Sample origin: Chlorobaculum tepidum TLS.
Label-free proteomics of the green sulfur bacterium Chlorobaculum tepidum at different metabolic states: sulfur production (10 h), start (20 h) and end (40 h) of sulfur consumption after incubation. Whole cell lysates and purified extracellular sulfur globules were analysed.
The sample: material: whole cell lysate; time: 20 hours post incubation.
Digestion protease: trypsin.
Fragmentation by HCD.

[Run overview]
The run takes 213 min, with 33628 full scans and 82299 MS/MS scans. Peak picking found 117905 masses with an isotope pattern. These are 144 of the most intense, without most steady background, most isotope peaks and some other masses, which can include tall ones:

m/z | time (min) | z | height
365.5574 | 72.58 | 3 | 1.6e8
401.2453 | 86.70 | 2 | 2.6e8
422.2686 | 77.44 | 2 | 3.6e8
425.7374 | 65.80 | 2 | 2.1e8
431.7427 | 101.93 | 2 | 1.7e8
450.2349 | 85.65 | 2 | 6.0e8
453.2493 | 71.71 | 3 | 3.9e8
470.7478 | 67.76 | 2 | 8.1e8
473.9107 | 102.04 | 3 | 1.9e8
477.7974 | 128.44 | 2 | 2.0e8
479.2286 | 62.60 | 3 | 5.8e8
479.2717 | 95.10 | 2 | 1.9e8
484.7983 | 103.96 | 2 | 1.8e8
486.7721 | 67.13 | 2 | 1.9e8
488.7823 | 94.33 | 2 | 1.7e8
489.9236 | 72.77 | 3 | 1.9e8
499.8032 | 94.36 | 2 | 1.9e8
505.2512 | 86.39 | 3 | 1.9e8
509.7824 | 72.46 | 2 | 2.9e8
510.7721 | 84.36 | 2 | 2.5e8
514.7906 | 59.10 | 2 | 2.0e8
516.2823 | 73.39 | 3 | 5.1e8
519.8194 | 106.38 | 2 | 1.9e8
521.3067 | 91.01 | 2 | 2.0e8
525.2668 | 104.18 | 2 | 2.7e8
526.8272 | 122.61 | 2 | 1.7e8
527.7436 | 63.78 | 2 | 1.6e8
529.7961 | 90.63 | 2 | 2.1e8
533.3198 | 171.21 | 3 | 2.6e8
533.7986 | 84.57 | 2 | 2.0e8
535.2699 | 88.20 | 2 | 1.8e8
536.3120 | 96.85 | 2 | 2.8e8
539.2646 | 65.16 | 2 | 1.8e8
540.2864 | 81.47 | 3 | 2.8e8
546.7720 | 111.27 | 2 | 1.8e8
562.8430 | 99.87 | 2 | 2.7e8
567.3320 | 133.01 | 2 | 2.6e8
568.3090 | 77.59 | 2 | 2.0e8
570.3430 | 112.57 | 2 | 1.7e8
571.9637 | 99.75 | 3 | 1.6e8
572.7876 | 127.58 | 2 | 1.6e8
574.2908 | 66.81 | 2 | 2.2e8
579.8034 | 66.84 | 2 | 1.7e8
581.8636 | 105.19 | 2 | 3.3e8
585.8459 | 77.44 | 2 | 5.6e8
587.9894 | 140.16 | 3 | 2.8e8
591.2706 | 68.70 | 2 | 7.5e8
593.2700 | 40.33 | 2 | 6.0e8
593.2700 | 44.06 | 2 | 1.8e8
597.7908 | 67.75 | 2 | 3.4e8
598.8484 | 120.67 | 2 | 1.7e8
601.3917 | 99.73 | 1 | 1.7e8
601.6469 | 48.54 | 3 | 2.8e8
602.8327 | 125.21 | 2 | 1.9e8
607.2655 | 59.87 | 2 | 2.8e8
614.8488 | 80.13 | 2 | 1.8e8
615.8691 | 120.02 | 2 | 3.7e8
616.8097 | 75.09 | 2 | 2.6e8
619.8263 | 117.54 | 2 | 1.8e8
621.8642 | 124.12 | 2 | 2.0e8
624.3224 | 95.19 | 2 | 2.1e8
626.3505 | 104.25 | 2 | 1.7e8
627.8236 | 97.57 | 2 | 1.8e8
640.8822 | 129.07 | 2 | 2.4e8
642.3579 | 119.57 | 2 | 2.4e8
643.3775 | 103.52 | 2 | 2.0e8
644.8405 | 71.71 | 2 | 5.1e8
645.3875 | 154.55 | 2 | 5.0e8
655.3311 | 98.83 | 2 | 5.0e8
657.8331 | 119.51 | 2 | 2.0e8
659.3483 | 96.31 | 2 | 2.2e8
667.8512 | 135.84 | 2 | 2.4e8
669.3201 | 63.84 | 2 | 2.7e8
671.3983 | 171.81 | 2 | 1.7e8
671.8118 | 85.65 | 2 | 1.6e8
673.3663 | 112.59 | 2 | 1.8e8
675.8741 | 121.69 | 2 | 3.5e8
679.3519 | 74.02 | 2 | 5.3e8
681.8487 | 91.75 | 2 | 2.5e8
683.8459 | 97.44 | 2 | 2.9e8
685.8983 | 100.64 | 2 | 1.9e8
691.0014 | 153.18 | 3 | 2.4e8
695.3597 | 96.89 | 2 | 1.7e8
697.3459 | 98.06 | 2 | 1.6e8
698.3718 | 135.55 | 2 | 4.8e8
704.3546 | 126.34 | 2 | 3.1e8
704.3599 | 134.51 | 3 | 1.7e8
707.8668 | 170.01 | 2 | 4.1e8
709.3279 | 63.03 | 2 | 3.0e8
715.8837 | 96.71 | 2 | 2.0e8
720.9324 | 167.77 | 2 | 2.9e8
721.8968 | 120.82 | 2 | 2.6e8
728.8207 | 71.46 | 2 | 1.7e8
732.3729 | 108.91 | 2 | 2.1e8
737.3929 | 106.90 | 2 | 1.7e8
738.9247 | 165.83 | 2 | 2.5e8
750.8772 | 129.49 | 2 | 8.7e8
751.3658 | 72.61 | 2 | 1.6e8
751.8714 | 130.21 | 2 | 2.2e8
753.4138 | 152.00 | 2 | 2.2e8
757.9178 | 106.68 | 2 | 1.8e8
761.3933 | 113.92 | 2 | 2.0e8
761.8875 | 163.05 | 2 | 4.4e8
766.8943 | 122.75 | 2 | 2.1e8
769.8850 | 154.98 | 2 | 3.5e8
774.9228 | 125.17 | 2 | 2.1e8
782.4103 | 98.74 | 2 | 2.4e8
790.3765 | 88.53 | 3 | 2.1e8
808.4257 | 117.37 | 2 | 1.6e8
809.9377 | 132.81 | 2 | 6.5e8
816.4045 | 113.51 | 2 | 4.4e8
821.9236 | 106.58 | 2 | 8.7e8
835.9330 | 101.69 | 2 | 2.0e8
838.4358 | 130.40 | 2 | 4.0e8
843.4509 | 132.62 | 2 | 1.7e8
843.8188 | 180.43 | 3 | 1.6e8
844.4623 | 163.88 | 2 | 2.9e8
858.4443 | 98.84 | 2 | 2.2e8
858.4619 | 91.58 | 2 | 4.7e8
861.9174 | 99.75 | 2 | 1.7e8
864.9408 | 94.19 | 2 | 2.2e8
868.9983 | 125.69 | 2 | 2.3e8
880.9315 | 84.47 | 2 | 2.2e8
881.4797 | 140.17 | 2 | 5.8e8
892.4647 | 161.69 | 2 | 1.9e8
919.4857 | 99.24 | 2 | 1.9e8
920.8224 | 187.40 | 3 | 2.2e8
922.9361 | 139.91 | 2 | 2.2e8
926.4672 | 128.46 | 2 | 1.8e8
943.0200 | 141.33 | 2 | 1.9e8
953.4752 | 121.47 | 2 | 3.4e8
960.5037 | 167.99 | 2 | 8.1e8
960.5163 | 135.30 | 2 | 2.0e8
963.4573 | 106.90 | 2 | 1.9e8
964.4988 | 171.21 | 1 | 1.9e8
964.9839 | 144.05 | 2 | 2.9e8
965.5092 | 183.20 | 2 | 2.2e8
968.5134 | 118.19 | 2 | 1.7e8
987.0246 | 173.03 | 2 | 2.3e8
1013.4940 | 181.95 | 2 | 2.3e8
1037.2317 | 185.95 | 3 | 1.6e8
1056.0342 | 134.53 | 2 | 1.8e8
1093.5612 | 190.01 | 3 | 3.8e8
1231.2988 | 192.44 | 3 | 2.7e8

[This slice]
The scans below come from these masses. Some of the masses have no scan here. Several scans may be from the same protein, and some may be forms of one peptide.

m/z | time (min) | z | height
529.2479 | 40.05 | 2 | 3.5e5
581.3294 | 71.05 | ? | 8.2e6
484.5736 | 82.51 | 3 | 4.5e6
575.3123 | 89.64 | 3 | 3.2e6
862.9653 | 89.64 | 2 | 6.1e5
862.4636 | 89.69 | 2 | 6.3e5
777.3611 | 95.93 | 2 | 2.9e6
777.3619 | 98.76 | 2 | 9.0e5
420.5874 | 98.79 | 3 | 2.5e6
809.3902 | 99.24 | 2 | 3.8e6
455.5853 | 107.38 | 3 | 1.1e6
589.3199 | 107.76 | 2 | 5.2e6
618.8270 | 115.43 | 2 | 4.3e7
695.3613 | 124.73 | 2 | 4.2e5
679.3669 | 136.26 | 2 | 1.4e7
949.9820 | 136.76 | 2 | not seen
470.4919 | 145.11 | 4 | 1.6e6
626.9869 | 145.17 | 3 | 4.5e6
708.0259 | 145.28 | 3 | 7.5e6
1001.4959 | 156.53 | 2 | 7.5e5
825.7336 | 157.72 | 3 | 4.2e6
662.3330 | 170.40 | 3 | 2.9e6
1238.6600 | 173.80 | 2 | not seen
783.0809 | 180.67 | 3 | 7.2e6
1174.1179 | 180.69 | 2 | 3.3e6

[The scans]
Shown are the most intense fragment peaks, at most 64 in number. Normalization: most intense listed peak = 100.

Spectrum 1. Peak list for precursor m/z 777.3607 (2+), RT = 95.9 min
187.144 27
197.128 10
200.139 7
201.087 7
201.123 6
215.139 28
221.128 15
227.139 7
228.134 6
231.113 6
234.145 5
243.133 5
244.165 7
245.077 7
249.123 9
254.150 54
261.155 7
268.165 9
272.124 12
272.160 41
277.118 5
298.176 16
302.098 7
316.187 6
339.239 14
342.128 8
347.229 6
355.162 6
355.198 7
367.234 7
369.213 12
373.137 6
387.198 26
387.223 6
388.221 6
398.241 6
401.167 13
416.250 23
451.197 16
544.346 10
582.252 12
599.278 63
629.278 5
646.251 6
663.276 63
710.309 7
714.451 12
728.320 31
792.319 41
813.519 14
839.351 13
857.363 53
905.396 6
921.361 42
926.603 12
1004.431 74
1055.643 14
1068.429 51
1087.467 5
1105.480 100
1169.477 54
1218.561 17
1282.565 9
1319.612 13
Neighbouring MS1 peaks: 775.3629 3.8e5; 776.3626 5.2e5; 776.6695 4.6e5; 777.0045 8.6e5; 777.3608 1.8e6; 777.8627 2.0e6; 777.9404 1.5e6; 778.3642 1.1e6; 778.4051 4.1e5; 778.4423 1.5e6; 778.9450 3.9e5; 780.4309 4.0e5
Labelled peaks: a3 = 244.17; b3-H2O = 254.15; b3 = 272.16; TLT-H2O internal = 298.18; TLT internal = 316.19; EPD internal = 342.13; b4-H2O = 367.23; y3-CH4SO = 387.20; ATLT internal = 387.22; y3 = 451.20; y5-CH4SO = 599.28; y5-NH3 = 646.25; y5 = 663.28; y6-CH4SO = 728.32; y6 = 792.32; y7-CH4SO = 857.36; y7 = 921.36; y8-CH4SO = 1004.43; y8 = 1068.43; y9-CH4SO = 1105.48; y9 = 1169.48; y10-CH4SO = 1218.56; y10 = 1282.57; y11-CH4SO = 1319.61
Leading candidate: VATLTFEEPDM(ox)ER
Confidence: 99%

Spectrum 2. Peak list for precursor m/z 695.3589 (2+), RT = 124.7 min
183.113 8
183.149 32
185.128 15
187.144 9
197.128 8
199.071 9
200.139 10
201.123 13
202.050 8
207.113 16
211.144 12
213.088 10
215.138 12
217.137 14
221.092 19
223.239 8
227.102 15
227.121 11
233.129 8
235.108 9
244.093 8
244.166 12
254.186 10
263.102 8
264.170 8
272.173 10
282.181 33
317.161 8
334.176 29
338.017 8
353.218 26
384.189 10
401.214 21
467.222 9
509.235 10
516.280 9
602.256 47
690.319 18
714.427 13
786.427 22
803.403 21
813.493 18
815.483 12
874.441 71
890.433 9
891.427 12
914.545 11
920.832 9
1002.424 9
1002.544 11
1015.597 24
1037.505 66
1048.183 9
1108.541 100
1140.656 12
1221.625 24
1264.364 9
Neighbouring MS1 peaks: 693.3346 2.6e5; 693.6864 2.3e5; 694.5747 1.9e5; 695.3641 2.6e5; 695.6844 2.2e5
Labelled peaks: PI-CO internal = 183.15; IA internal = 185.13; AY-CO internal = 207.11; PI internal = 211.14; PE internal = 227.10; AY internal = 235.11; a3 = 254.19; b3-H2O = 264.17; b3 = 282.18; b4 = 353.22; y3-NH3 = 384.19; y3 = 401.21; b5 = 516.28; y4-NH3 = 602.26; y5 = 690.32; y6 = 803.40; y7 = 874.44; y8 = 1037.51; y9 = 1108.54; y10 = 1221.63
Leading candidate: APIAYALAW(diox)PER
Confidence: 90%

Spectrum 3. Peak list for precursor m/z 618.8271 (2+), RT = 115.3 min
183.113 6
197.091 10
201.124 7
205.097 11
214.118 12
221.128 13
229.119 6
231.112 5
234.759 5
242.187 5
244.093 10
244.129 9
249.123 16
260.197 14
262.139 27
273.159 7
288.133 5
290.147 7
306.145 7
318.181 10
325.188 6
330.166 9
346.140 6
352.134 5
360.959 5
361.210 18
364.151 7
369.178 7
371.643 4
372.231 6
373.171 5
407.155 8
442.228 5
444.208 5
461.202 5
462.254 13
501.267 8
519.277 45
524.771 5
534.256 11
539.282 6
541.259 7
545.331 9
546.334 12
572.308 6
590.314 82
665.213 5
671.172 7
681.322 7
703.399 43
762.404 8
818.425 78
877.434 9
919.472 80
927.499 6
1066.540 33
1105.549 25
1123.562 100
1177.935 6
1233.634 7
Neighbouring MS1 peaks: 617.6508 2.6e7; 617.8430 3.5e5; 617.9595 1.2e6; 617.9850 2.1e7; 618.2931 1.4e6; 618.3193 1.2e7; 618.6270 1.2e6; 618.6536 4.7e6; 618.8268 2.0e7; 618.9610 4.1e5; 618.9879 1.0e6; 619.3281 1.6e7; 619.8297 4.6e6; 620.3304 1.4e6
Labelled peaks: TV-H2O internal = 183.11; TV internal = 201.12; GF internal = 205.10; FT-CO internal = 221.13; DI internal = 229.12; FT-H2O internal = 231.11; y2-H2O = 244.13; FT internal = 249.12; y2 = 262.14; GFT-H2O internal = 288.13; GFT internal = 306.15; b3 = 318.18; TDI internal = 330.17; FTD-H2O internal = 346.14; y3 = 361.21; FTD internal = 364.15; GTVD internal = 373.17; y4 = 462.25; y5-H2O = 501.27; y5 = 519.28; y10-H2O^2 = 524.77; b5 = 534.26; y6-H2O = 572.31; y6 = 590.31; y7 = 703.40; y8 = 818.43; y9 = 919.47; y10 = 1066.54; y11-H2O = 1105.55; y11 = 1123.56
Leading candidate: IGFTDIAGTVDK
Confidence: 99%

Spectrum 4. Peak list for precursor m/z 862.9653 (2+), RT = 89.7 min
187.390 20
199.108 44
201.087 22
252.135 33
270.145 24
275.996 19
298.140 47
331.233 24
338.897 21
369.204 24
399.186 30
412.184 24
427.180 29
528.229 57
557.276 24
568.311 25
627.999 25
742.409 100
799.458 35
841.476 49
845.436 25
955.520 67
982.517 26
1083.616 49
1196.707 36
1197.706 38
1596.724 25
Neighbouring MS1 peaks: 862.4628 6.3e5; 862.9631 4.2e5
Labelled peaks: b2 = 199.11; AE internal = 201.09; b3-H2O = 252.14; b3 = 270.15; PAE internal = 298.14; y3 = 331.23; b4 = 399.19; GPEQ internal = 412.18; PAEE internal = 427.18; b5 = 528.23; y7 = 742.41; y8 = 841.48; y9 = 955.52; b9 = 982.52; y10 = 1083.62; y11 = 1196.71; y11 M+1 = 1197.71
Leading candidate: TPAEELKNVGPEQALK picked at isotope +1
Confidence: 99%

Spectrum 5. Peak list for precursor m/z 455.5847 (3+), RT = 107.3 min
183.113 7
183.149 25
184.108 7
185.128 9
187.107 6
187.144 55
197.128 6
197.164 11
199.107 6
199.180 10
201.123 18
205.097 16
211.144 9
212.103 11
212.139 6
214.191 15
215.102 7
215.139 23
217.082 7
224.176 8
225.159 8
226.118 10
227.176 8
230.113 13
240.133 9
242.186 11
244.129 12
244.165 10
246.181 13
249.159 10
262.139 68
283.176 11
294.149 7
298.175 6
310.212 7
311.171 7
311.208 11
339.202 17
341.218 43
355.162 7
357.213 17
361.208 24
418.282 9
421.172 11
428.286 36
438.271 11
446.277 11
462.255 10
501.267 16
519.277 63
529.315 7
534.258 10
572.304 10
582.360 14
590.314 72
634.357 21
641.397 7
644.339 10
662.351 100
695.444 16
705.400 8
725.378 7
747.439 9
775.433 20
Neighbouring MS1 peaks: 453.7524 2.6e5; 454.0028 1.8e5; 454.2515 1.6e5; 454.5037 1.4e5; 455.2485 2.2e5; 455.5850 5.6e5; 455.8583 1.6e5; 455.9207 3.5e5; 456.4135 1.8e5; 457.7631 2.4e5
Against scan 3, this peptide measures about 128.09 Da heavier. Shared peaks include that scan's y2, y3, y4, y5 and y6. Shifted by that mass: scan 3's b3 to 446.28 (b4 here), b5 to 662.35 (b6 here).
Labelled peaks: TV-H2O internal = 183.11; IA internal = 185.13; VD-CO internal = 187.11; TV internal = 201.12; GF internal = 205.10; AGT-H2O internal = 212.10; a2 = 214.19; VD internal = 215.10; TD internal = 217.08; b2-H2O = 224.18; b2-NH3 = 225.16; AGT internal = 230.11; b2 = 242.19; y2-H2O = 244.13; y2 = 262.14; y3 = 361.21; a4 = 418.28; GFTD internal = 421.17; b4 = 446.28; y4 = 462.26; y5-H2O = 501.27; y5 = 519.28; b5-H2O = 529.32; y6-H2O = 572.30; y6 = 590.31; a6 = 634.36; b6-H2O = 644.34; b6 = 662.35; a7 = 747.44; b7 = 775.43
Leading candidate: KIGFTDIAGTVDK
Confidence: 99%

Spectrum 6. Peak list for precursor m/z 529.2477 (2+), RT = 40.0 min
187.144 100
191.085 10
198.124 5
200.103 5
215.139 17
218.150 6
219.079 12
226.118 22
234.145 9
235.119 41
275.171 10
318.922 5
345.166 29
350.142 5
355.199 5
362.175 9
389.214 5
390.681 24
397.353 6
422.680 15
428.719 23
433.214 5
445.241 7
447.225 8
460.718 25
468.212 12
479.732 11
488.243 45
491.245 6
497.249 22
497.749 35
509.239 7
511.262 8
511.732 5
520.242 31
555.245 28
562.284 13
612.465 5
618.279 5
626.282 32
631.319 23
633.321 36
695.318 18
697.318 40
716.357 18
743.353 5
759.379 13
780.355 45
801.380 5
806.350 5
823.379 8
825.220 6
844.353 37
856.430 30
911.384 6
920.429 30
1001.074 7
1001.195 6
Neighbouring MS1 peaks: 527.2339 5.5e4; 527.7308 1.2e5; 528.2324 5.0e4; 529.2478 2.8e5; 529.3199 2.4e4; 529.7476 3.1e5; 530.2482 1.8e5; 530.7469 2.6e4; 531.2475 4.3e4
Labelled peaks: y2 = 218.15; b2 = 235.12; y3 = 275.17; b3-H2O = 345.17; y8-CH4SO^2 = 428.72; y5-CH4SO = 445.24; y8^2 = 460.72; precursor-CH4SO^2 = 497.25; y5 = 509.24; precursor-H2O^2 = 520.24; b5-H2O = 618.28; y6-CH4SO = 631.32; y6 = 695.32; y7-CH4SO = 759.38; y7-NH3 = 806.35; y7 = 823.38; y8-CH4SO = 856.43; b8 = 911.38; y8 = 920.43
Leading candidate: HPQWSM(ox)GAK
Confidence: 99%
Probable co-eluting peptide: TLM(ox)AASSM(ox)SK [z=2] - b2 = 215.14; y2 = 234.15; b3 = 362.18; b4 = 433.21; y4 = 468.21; y5 = 555.25; y6 = 626.28; y7 = 697.32; y8 = 844.35

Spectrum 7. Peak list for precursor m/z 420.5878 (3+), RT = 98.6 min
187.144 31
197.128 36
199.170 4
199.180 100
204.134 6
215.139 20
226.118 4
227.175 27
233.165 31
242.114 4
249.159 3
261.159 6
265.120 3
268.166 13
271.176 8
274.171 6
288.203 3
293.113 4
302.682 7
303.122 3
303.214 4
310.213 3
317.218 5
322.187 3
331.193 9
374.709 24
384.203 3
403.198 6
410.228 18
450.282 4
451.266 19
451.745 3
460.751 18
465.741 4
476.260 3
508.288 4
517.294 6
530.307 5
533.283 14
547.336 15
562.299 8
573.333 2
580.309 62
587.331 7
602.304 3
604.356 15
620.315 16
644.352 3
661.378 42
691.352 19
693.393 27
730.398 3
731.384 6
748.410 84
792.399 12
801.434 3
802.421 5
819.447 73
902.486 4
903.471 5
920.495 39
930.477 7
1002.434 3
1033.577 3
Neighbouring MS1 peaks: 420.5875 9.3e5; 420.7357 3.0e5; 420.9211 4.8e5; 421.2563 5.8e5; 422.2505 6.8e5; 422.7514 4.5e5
Labelled peaks: LT-CO internal = 187.14; LT-H2O internal = 197.13; a2 = 199.18; LT internal = 215.14; b2 = 227.18; y4^2 = 274.17; y5^2 = 302.68; y2 = 303.21; y6^2 = 331.19; y7^2 = 374.71; y8^2 = 410.23; y3 = 450.28; y9-H2O^2 = 451.75; y9^2 = 460.75; y10-H2O^2 = 508.29; y10^2 = 517.29; y4-NH3 = 530.31; y4 = 547.34; y5-NH3 = 587.33; y5 = 604.36; y6-NH3 = 644.35; y6 = 661.38; y7-H2O = 730.40; y7-NH3 = 731.38; y7 = 748.41; y8-H2O = 801.43; y8-NH3 = 802.42; y8 = 819.45; y9-H2O = 902.49; y9-NH3 = 903.47; y9 = 920.50; y10 = 1033.58
Leading candidate: IILTASGGPFRK
Confidence: 99%

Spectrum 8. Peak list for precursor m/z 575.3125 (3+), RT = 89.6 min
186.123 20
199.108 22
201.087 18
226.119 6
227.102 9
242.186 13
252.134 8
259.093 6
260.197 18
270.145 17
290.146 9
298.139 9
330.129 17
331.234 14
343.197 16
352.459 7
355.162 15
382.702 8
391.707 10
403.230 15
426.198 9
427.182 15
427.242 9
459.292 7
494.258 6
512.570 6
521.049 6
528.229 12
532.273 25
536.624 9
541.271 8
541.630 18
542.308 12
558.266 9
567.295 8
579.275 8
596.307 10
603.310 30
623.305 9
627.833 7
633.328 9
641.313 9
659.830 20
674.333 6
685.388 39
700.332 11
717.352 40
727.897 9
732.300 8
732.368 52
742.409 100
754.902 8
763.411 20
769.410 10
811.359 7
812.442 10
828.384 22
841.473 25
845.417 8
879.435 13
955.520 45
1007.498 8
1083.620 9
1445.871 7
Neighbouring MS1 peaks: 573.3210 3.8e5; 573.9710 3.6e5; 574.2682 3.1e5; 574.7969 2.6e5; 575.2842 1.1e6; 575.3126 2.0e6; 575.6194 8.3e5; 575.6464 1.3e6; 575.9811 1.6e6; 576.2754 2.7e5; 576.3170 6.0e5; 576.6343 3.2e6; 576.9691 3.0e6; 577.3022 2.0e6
Labelled peaks: b2 = 199.11; AE internal = 201.09; PE internal = 227.10; y2-H2O = 242.19; b3-H2O = 252.13; EE internal = 259.09; y2 = 260.20; b3 = 270.15; PAE internal = 298.14; AEE internal = 330.13; y3 = 331.23; y6^2 = 343.20; PEQ internal = 355.16; PEQA internal = 426.20; PAEE internal = 427.18; y4 = 459.29; b5 = 528.23; y15^3 = 541.63; y10^2 = 542.31; b6-H2O = 623.31; b12^2 = 633.33; b6 = 641.31; y6 = 685.39; y13^2 = 727.90; y7 = 742.41; y14-NH3^2 = 754.90; y14^2 = 763.41; b7 = 769.41; y8 = 841.47; y9 = 955.52; y10 = 1083.62
Leading candidate: TPAEELKNVGPEQALK
Confidence: 99%

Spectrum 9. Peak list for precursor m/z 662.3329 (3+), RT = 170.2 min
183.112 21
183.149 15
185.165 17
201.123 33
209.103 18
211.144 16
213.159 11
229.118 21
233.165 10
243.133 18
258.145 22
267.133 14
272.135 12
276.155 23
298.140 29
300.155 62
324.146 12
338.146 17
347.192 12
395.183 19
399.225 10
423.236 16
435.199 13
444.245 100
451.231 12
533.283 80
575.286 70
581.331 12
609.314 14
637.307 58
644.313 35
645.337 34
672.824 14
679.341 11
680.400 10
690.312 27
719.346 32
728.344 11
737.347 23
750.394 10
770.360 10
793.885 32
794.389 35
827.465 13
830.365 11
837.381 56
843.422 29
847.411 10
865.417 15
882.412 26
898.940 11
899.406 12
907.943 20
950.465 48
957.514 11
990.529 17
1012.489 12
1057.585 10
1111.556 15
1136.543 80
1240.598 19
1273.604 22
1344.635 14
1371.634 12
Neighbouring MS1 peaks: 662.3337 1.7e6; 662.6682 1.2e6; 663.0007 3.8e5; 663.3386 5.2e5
Labelled peaks: VI-CO internal = 185.17; EV-CO internal = 201.12; AH internal = 209.10; VI internal = 213.16; EV internal = 229.12; LE internal = 243.13; y2-H2O = 258.15; y2 = 276.16; PAE internal = 298.14; b3 = 300.16; HW internal = 324.15; EAH internal = 338.15; y3 = 347.19; AHW internal = 395.18; b4 = 399.23; y4 = 444.25; IEAH internal = 451.23; y5 = 575.29; y10^2 = 637.31; y11^2 = 672.82; y6 = 690.31; y12-H2O^2 = 728.34; y12^2 = 737.35; y13^2 = 793.89; y13^2 M+1 = 794.39; y7 = 837.38; y14^2 = 843.42; y15-H2O^2 = 898.94; y15^2 = 907.94; y8 = 950.47; y9 = 1136.54; y10 = 1273.60; y11 = 1344.64
Leading candidate: GLEVIEAHWLFDMPAEK
Confidence: 99%

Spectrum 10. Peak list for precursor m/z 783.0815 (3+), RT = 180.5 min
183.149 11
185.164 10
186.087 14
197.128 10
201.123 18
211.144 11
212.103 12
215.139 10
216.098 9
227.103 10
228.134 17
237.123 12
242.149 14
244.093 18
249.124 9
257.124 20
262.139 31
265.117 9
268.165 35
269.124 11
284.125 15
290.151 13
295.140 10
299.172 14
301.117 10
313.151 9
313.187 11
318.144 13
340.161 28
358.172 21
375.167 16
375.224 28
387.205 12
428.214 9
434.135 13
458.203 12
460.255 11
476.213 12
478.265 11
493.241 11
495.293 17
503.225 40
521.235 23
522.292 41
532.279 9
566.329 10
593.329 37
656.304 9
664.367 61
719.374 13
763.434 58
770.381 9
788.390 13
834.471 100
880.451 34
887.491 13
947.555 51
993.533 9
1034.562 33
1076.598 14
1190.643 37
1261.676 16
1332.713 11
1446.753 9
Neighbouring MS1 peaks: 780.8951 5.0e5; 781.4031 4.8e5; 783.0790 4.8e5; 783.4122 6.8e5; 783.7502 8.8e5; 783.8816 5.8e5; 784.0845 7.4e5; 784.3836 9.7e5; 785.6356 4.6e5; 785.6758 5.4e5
Labelled peaks: GQ internal = 186.09; NE-CO internal = 216.10; LN internal = 228.13; TY-CO internal = 237.12; AVA internal = 242.15; NE internal = 244.09; b3 = 257.12; y2 = 262.14; TY internal = 265.12; PAV internal = 268.17; AAF internal = 290.15; LNA internal = 299.17; AVAA internal = 313.19; b4-H2O = 340.16; b4 = 358.17; y3 = 375.22; ANEI internal = 428.21; a5 = 493.24; PAVLN internal = 495.29; b5-H2O = 503.23; b5 = 521.24; y4 = 522.29; PAVLNA internal = 566.33; y5 = 593.33; y6 = 664.37; y7 = 763.43; b8-H2O = 770.38; b8 = 788.39; y8 = 834.47; y9 = 947.56; y10 = 1076.60; y11 = 1190.64; y12 = 1261.68; y13 = 1332.71; y14 = 1446.75
Leading candidate: AGQTYPAVLNAANEIAVAAFLDK
Confidence: 99%

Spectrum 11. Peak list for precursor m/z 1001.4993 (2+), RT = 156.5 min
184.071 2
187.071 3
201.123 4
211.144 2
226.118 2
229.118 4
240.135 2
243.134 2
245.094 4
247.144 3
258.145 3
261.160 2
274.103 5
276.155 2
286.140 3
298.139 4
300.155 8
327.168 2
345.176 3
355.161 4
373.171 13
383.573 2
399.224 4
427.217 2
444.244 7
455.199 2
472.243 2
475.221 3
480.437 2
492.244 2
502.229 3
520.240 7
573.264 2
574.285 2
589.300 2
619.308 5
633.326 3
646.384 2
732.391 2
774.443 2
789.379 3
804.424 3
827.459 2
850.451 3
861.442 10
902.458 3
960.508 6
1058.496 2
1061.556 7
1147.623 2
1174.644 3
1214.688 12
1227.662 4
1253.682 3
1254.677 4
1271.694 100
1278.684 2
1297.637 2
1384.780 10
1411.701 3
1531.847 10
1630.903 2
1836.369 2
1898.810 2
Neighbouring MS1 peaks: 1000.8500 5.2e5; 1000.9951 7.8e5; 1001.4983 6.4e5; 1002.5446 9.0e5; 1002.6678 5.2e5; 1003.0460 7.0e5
Labelled peaks: y2-H2O = 258.15; y2 = 276.16; b3 = 300.16; b4 = 399.22; y4-NH3 = 427.22; y4 = 444.24; y8-NH3^2 = 475.22; y5-H2O = 573.26; y7-CH4SO = 789.38; y8-CH4SO = 902.46
Leading candidate: GLEVIEAHWLFDM(ox)PAEK picked at isotope +1
Confidence: 30%

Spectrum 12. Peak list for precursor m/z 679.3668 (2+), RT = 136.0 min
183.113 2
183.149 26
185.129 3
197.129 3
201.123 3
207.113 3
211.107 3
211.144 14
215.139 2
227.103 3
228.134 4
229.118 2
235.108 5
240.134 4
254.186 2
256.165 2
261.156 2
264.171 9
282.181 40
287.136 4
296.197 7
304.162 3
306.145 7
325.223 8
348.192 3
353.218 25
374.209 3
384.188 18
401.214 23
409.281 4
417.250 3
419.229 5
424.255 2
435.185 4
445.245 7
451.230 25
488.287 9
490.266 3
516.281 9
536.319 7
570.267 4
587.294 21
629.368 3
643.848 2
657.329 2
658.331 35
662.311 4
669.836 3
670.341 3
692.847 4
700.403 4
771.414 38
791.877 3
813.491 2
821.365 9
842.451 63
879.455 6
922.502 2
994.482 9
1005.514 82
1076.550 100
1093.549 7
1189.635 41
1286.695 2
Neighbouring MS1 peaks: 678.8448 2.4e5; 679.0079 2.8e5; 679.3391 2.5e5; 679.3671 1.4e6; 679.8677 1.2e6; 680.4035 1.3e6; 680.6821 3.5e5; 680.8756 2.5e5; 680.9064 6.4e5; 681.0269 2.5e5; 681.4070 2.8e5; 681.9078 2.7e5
Relative to scan 2, the neutral mass is about 31.98 Da lighter. The peaks in common include scan 2's b3, b4, b5 and y3. Shifted by that mass: that scan's y5 to 658.33, y6 to 771.41, y7 to 842.45, y8 to 1005.51, y9 to 1076.55.
Labelled peaks: PI-CO internal = 183.15; IA internal = 185.13; AY-CO internal = 207.11; PI internal = 211.14; PE internal = 227.10; AY internal = 235.11; a3 = 254.19; ALA internal = 256.17; b3-H2O = 264.17; b3 = 282.18; y2-NH3 = 287.14; y2 = 304.16; AYA internal = 306.15; a4 = 325.22; IAY internal = 348.19; b4 = 353.22; y3-NH3 = 384.19; y3 = 401.21; IAYA internal = 419.23; PIAY internal = 445.25; a5 = 488.29; b5 = 516.28; y4-NH3 = 570.27; y4 = 587.29; PIAYAL internal = 629.37; y11^2 = 643.85; y5 = 658.33; b7 = 700.40; y6 = 771.41; y7 = 842.45; y8 = 1005.51; y9 = 1076.55; y10 = 1189.64; y11 = 1286.70
Leading candidate: APIAYALAWPER
Confidence: 99%

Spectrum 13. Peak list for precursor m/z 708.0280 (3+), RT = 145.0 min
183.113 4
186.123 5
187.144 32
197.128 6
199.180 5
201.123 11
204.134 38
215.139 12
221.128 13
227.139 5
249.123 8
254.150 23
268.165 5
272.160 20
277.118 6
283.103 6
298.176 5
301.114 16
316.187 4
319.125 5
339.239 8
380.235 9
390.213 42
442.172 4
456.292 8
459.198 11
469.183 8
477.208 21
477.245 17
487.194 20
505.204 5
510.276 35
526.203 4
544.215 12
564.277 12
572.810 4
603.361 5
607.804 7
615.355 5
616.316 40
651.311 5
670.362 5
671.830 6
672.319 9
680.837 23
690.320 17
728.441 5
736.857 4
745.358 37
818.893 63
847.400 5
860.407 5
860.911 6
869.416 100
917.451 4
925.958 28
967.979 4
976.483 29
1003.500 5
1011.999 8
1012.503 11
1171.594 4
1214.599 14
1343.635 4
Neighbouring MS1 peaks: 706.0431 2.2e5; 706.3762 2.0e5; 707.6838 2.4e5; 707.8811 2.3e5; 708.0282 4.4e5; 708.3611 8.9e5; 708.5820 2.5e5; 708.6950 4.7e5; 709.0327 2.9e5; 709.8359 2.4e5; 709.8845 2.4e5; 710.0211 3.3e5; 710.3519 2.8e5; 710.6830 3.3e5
Labelled peaks: TL-CO internal = 187.14; TL-H2O internal = 197.13; TL internal = 215.14; TF-CO internal = 221.13; TF internal = 249.12; b3-H2O = 254.15; b3 = 272.16; FE internal = 277.12; TLT-H2O internal = 298.18; TLT internal = 316.19; y6^2 = 380.24; y4 = 456.29; y8^2 = 510.28; y5 = 603.36; y10-NH3^2 = 607.80; b6-H2O = 615.36; y10^2 = 616.32; y11-H2O^2 = 671.83; y11-NH3^2 = 672.32; y11^2 = 680.84; y12^2 = 745.36; y13^2 = 818.89; y14-H2O^2 = 860.41; y14-NH3^2 = 860.91; y14^2 = 869.42; y15-NH3^2 = 917.45; y15^2 = 925.96; y16^2 = 976.48; y17^2 = 1012.00; y17^2 M+1 = 1012.50; y10-NH3 = 1214.60; y11-NH3 = 1343.64
Leading candidate: VATLTFEEPDMERFPALR
Confidence: 99%

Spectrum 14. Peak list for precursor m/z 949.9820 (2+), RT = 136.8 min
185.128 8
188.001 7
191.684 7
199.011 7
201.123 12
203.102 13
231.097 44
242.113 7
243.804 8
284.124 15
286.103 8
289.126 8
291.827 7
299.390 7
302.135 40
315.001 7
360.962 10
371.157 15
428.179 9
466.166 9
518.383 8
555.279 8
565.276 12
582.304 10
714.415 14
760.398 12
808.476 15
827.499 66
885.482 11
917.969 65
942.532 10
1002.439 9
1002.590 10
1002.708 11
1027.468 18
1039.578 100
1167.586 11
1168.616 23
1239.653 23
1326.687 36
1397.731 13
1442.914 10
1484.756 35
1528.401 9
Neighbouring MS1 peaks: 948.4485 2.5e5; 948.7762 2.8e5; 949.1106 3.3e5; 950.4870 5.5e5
Labelled peaks: AL internal = 185.13; LS internal = 201.12; a2 = 203.10; b2 = 231.10; b3-H2O = 284.12; b3 = 302.14; b6-H2O = 555.28; y6 = 714.42; y7 = 827.50; y8 = 942.53; y9 = 1039.58; y10 = 1168.62; y11 = 1239.65; y12 = 1326.69; y13 = 1397.73; y14 = 1484.76
Leading candidate: TEALSASAEPDLPTLLDR
Confidence: 90%

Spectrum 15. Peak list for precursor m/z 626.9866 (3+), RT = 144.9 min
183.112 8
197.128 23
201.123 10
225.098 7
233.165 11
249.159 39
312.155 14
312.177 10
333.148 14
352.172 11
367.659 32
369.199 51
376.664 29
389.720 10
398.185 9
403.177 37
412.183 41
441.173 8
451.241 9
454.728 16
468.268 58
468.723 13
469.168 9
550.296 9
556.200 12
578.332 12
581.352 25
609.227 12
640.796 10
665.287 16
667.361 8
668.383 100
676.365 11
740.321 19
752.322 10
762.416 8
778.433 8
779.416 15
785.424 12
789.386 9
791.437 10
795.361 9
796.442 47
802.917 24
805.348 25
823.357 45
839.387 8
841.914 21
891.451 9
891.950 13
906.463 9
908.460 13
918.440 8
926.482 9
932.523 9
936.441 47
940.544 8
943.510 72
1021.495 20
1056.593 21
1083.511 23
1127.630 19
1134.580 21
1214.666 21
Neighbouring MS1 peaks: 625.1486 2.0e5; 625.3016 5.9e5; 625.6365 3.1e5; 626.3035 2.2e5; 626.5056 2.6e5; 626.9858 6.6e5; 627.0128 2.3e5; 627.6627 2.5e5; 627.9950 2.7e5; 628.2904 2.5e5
Labelled peaks: SL-H2O internal = 183.11; b2 = 197.13; SL internal = 201.12; HS internal = 225.10; b3 = 312.16; y2 = 312.18; b6^2 = 333.15; y3-NH3 = 352.17; b7-H2O^2 = 367.66; y3 = 369.20; b7^2 = 376.66; y7-H2O^2 = 389.72; b8-H2O^2 = 403.18; b8^2 = 412.18; SEHS internal = 441.17; y4-NH3 = 451.24; y4 = 468.27; b9^2 = 468.72; DSEH internal = 469.17; y5 = 581.35; b12-H2O^2 = 640.80; b6 = 665.29; y12-H2O^2 = 667.36; y6 = 668.38; y12^2 = 676.37; b7 = 752.32; y7-H2O = 778.43; y7-NH3 = 779.42; a8 = 795.36; y7 = 796.44; b8-H2O = 805.35; b8 = 823.36; y15^2 = 841.91; y16^2 = 891.45; y16^2 M+1 = 891.95; b9-H2O = 918.44; y8-NH3 = 926.48; b9 = 936.44; y8 = 943.51; y9 = 1056.59; b10 = 1083.51; y10 = 1127.63; y11 = 1214.67
Leading candidate: PVDSEHSAIFQSLVGHR
Confidence: 99%

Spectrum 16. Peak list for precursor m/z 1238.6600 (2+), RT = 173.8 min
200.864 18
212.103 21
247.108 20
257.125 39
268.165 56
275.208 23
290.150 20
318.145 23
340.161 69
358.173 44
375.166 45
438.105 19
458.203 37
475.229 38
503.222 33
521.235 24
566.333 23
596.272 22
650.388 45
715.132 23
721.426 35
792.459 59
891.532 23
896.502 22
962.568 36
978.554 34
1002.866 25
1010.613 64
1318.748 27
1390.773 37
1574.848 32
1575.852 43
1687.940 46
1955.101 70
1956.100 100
Labelled peaks: b3 = 257.13; PAV internal = 268.17; y2 = 275.21; AAF internal = 290.15; b4-H2O = 340.16; b4 = 358.17; b5-H2O = 503.22; b5 = 521.24; PAVLNA internal = 566.33; y5 = 650.39; y6 = 721.43; y7 = 792.46; y8 = 891.53; y9 = 962.57; y12 = 1318.75; y15 = 1574.85; y15 M+1 = 1575.85; y16 = 1687.94; y19 = 1955.10; y19 M+1 = 1956.10
Leading candidate: AGQTYPAVLNAANEIAVAAFLDKK picked at isotope +1
Confidence: 35%
Not ruled out: AGQTYPAVLNAAN(deam)EIAVAAFLDKK [10%]; AGQTYPAVLN(deam)AANEIAVAAFLDKK [10%]

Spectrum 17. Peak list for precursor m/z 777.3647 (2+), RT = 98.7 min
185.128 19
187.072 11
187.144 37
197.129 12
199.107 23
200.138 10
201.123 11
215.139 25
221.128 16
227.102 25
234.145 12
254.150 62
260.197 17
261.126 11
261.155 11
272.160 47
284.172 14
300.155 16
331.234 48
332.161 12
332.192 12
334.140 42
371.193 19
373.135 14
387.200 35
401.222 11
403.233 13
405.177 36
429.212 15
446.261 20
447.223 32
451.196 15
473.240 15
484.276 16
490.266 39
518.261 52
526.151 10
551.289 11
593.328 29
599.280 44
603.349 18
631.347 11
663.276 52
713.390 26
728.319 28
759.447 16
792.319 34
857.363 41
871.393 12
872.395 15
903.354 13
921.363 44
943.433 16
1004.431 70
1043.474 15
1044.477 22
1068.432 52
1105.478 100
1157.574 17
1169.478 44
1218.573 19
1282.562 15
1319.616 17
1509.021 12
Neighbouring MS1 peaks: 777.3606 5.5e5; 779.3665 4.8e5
Same precursor as scan 1, but 3 min later. Shared peaks include that scan's b3, y3, y5, y6, y7, y8, y9 and y10.
Labelled peaks: b3-H2O = 254.15; b3 = 272.16; y3-CH4SO = 387.20; y3 = 451.20; y5-CH4SO = 599.28; y5 = 663.28; y6-CH4SO = 728.32; y6 = 792.32; y7-CH4SO = 857.36; y7-H2O = 903.35; y7 = 921.36; y8-CH4SO = 1004.43; y8 = 1068.43; y9-CH4SO = 1105.48; y9 = 1169.48; y10 = 1282.56; y11-CH4SO = 1319.62
Leading candidate: VATLTFEEPDM(ox)ER
Confidence: 99%

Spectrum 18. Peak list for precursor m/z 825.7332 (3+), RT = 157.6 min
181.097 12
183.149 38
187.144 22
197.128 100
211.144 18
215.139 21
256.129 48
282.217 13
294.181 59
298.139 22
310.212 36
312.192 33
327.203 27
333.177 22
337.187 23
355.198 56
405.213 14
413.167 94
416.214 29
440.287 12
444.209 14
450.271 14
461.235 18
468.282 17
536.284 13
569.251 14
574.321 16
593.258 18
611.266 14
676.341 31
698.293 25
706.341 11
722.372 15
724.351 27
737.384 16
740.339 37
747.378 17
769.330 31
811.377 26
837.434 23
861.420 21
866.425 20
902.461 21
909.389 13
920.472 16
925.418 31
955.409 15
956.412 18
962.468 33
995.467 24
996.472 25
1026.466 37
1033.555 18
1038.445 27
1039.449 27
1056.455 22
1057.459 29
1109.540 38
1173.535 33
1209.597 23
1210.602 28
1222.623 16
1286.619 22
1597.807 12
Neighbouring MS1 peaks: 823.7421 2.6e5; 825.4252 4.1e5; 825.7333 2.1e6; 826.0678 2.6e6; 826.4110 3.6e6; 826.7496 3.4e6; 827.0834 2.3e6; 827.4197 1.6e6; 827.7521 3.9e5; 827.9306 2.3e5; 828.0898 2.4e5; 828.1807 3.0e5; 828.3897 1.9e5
Labelled peaks: y3 = 333.18; y4-NH3 = 444.21; y4 = 461.24; b5 = 569.25; y5 = 574.32; b6 = 698.29; y6 = 737.38; b7 = 769.33; y7 = 866.43; b8 = 955.41; b8 M+1 = 956.41; y8 = 995.47; y8 M+1 = 996.47; b9-H2O = 1038.45; b9-H2O M+1 = 1039.45; b9 = 1056.46; b9 M+1 = 1057.46; y10 = 1209.60; y10 M+1 = 1210.60
Leading candidate: TMQAHEAWTPITLEEYLQADK
Confidence: 99%
Probable co-eluting peptide: SAPVIPAEDPTLLFTNAGM(ox)NQFK [z=3] - b3 = 256.13; y2 = 294.18; b4 = 355.20; b5 = 468.28; y4 = 536.28; y6 = 740.34; y7 = 811.38; y8 = 925.42; y9 = 1026.47; y10 = 1173.54; y11 = 1286.62; y14 = 1597.81

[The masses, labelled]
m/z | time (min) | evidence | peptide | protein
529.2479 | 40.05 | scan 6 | HPQWSM(ox)GAK | dxr
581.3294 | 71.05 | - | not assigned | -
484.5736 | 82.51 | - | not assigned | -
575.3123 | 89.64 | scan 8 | TPAEELKNVGPEQALK | dxr
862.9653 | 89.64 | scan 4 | TPAEELKNVGPEQALK picked at isotope +1 | dxr
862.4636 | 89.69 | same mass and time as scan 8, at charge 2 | TPAEELKNVGPEQALK | dxr
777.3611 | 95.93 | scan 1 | VATLTFEEPDM(ox)ER | dxr
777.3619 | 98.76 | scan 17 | VATLTFEEPDM(ox)ER | dxr
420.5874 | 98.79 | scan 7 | IILTASGGPFRK | dxr
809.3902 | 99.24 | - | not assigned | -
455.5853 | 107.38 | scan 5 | KIGFTDIAGTVDK | dxr
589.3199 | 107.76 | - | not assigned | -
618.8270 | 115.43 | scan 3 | IGFTDIAGTVDK | dxr
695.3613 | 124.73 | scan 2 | APIAYALAW(diox)PER | dxr
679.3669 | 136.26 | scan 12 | APIAYALAWPER | dxr
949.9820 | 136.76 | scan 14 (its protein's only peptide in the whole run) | TEALSASAEPDLPTLLDR | Phosphate-binding protein, putative (Q8KDE6) (rests on one peptide)
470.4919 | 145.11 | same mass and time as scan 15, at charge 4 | PVDSEHSAIFQSLVGHR | dxr
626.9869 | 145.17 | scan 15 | PVDSEHSAIFQSLVGHR | dxr
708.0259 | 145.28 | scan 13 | VATLTFEEPDMERFPALR | dxr
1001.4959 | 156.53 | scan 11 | GLEVIEAHWLFDM(ox)PAEK picked at isotope +1 (only a guess) | dxr, if the peptide is right
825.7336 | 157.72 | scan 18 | TMQAHEAWTPITLEEYLQADK | dxr
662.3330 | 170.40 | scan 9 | GLEVIEAHWLFDMPAEK | dxr
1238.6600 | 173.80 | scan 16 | AGQTYPAVLNAANEIAVAAFLDKK picked at isotope +1 (only a guess) | dxr, if the peptide is right
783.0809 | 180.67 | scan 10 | AGQTYPAVLNAANEIAVAAFLDK | dxr
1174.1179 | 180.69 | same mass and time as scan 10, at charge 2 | AGQTYPAVLNAANEIAVAAFLDK | dxr

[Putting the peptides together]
- Scans 1, 2, 3, 4, 5, 6, 7, 8, 9, 10, 12, 13, 15, 17 and 18: 12 peptides of 1-deoxy-D-xylulose 5-phosphate reductoisomerase (dxr, Q8KG43). These scans cover residues 146-162, 169-205, 217-233, 266-277, 290-307 and 315-371 of its 382 residues. Scans 11 and 16 may belong here too.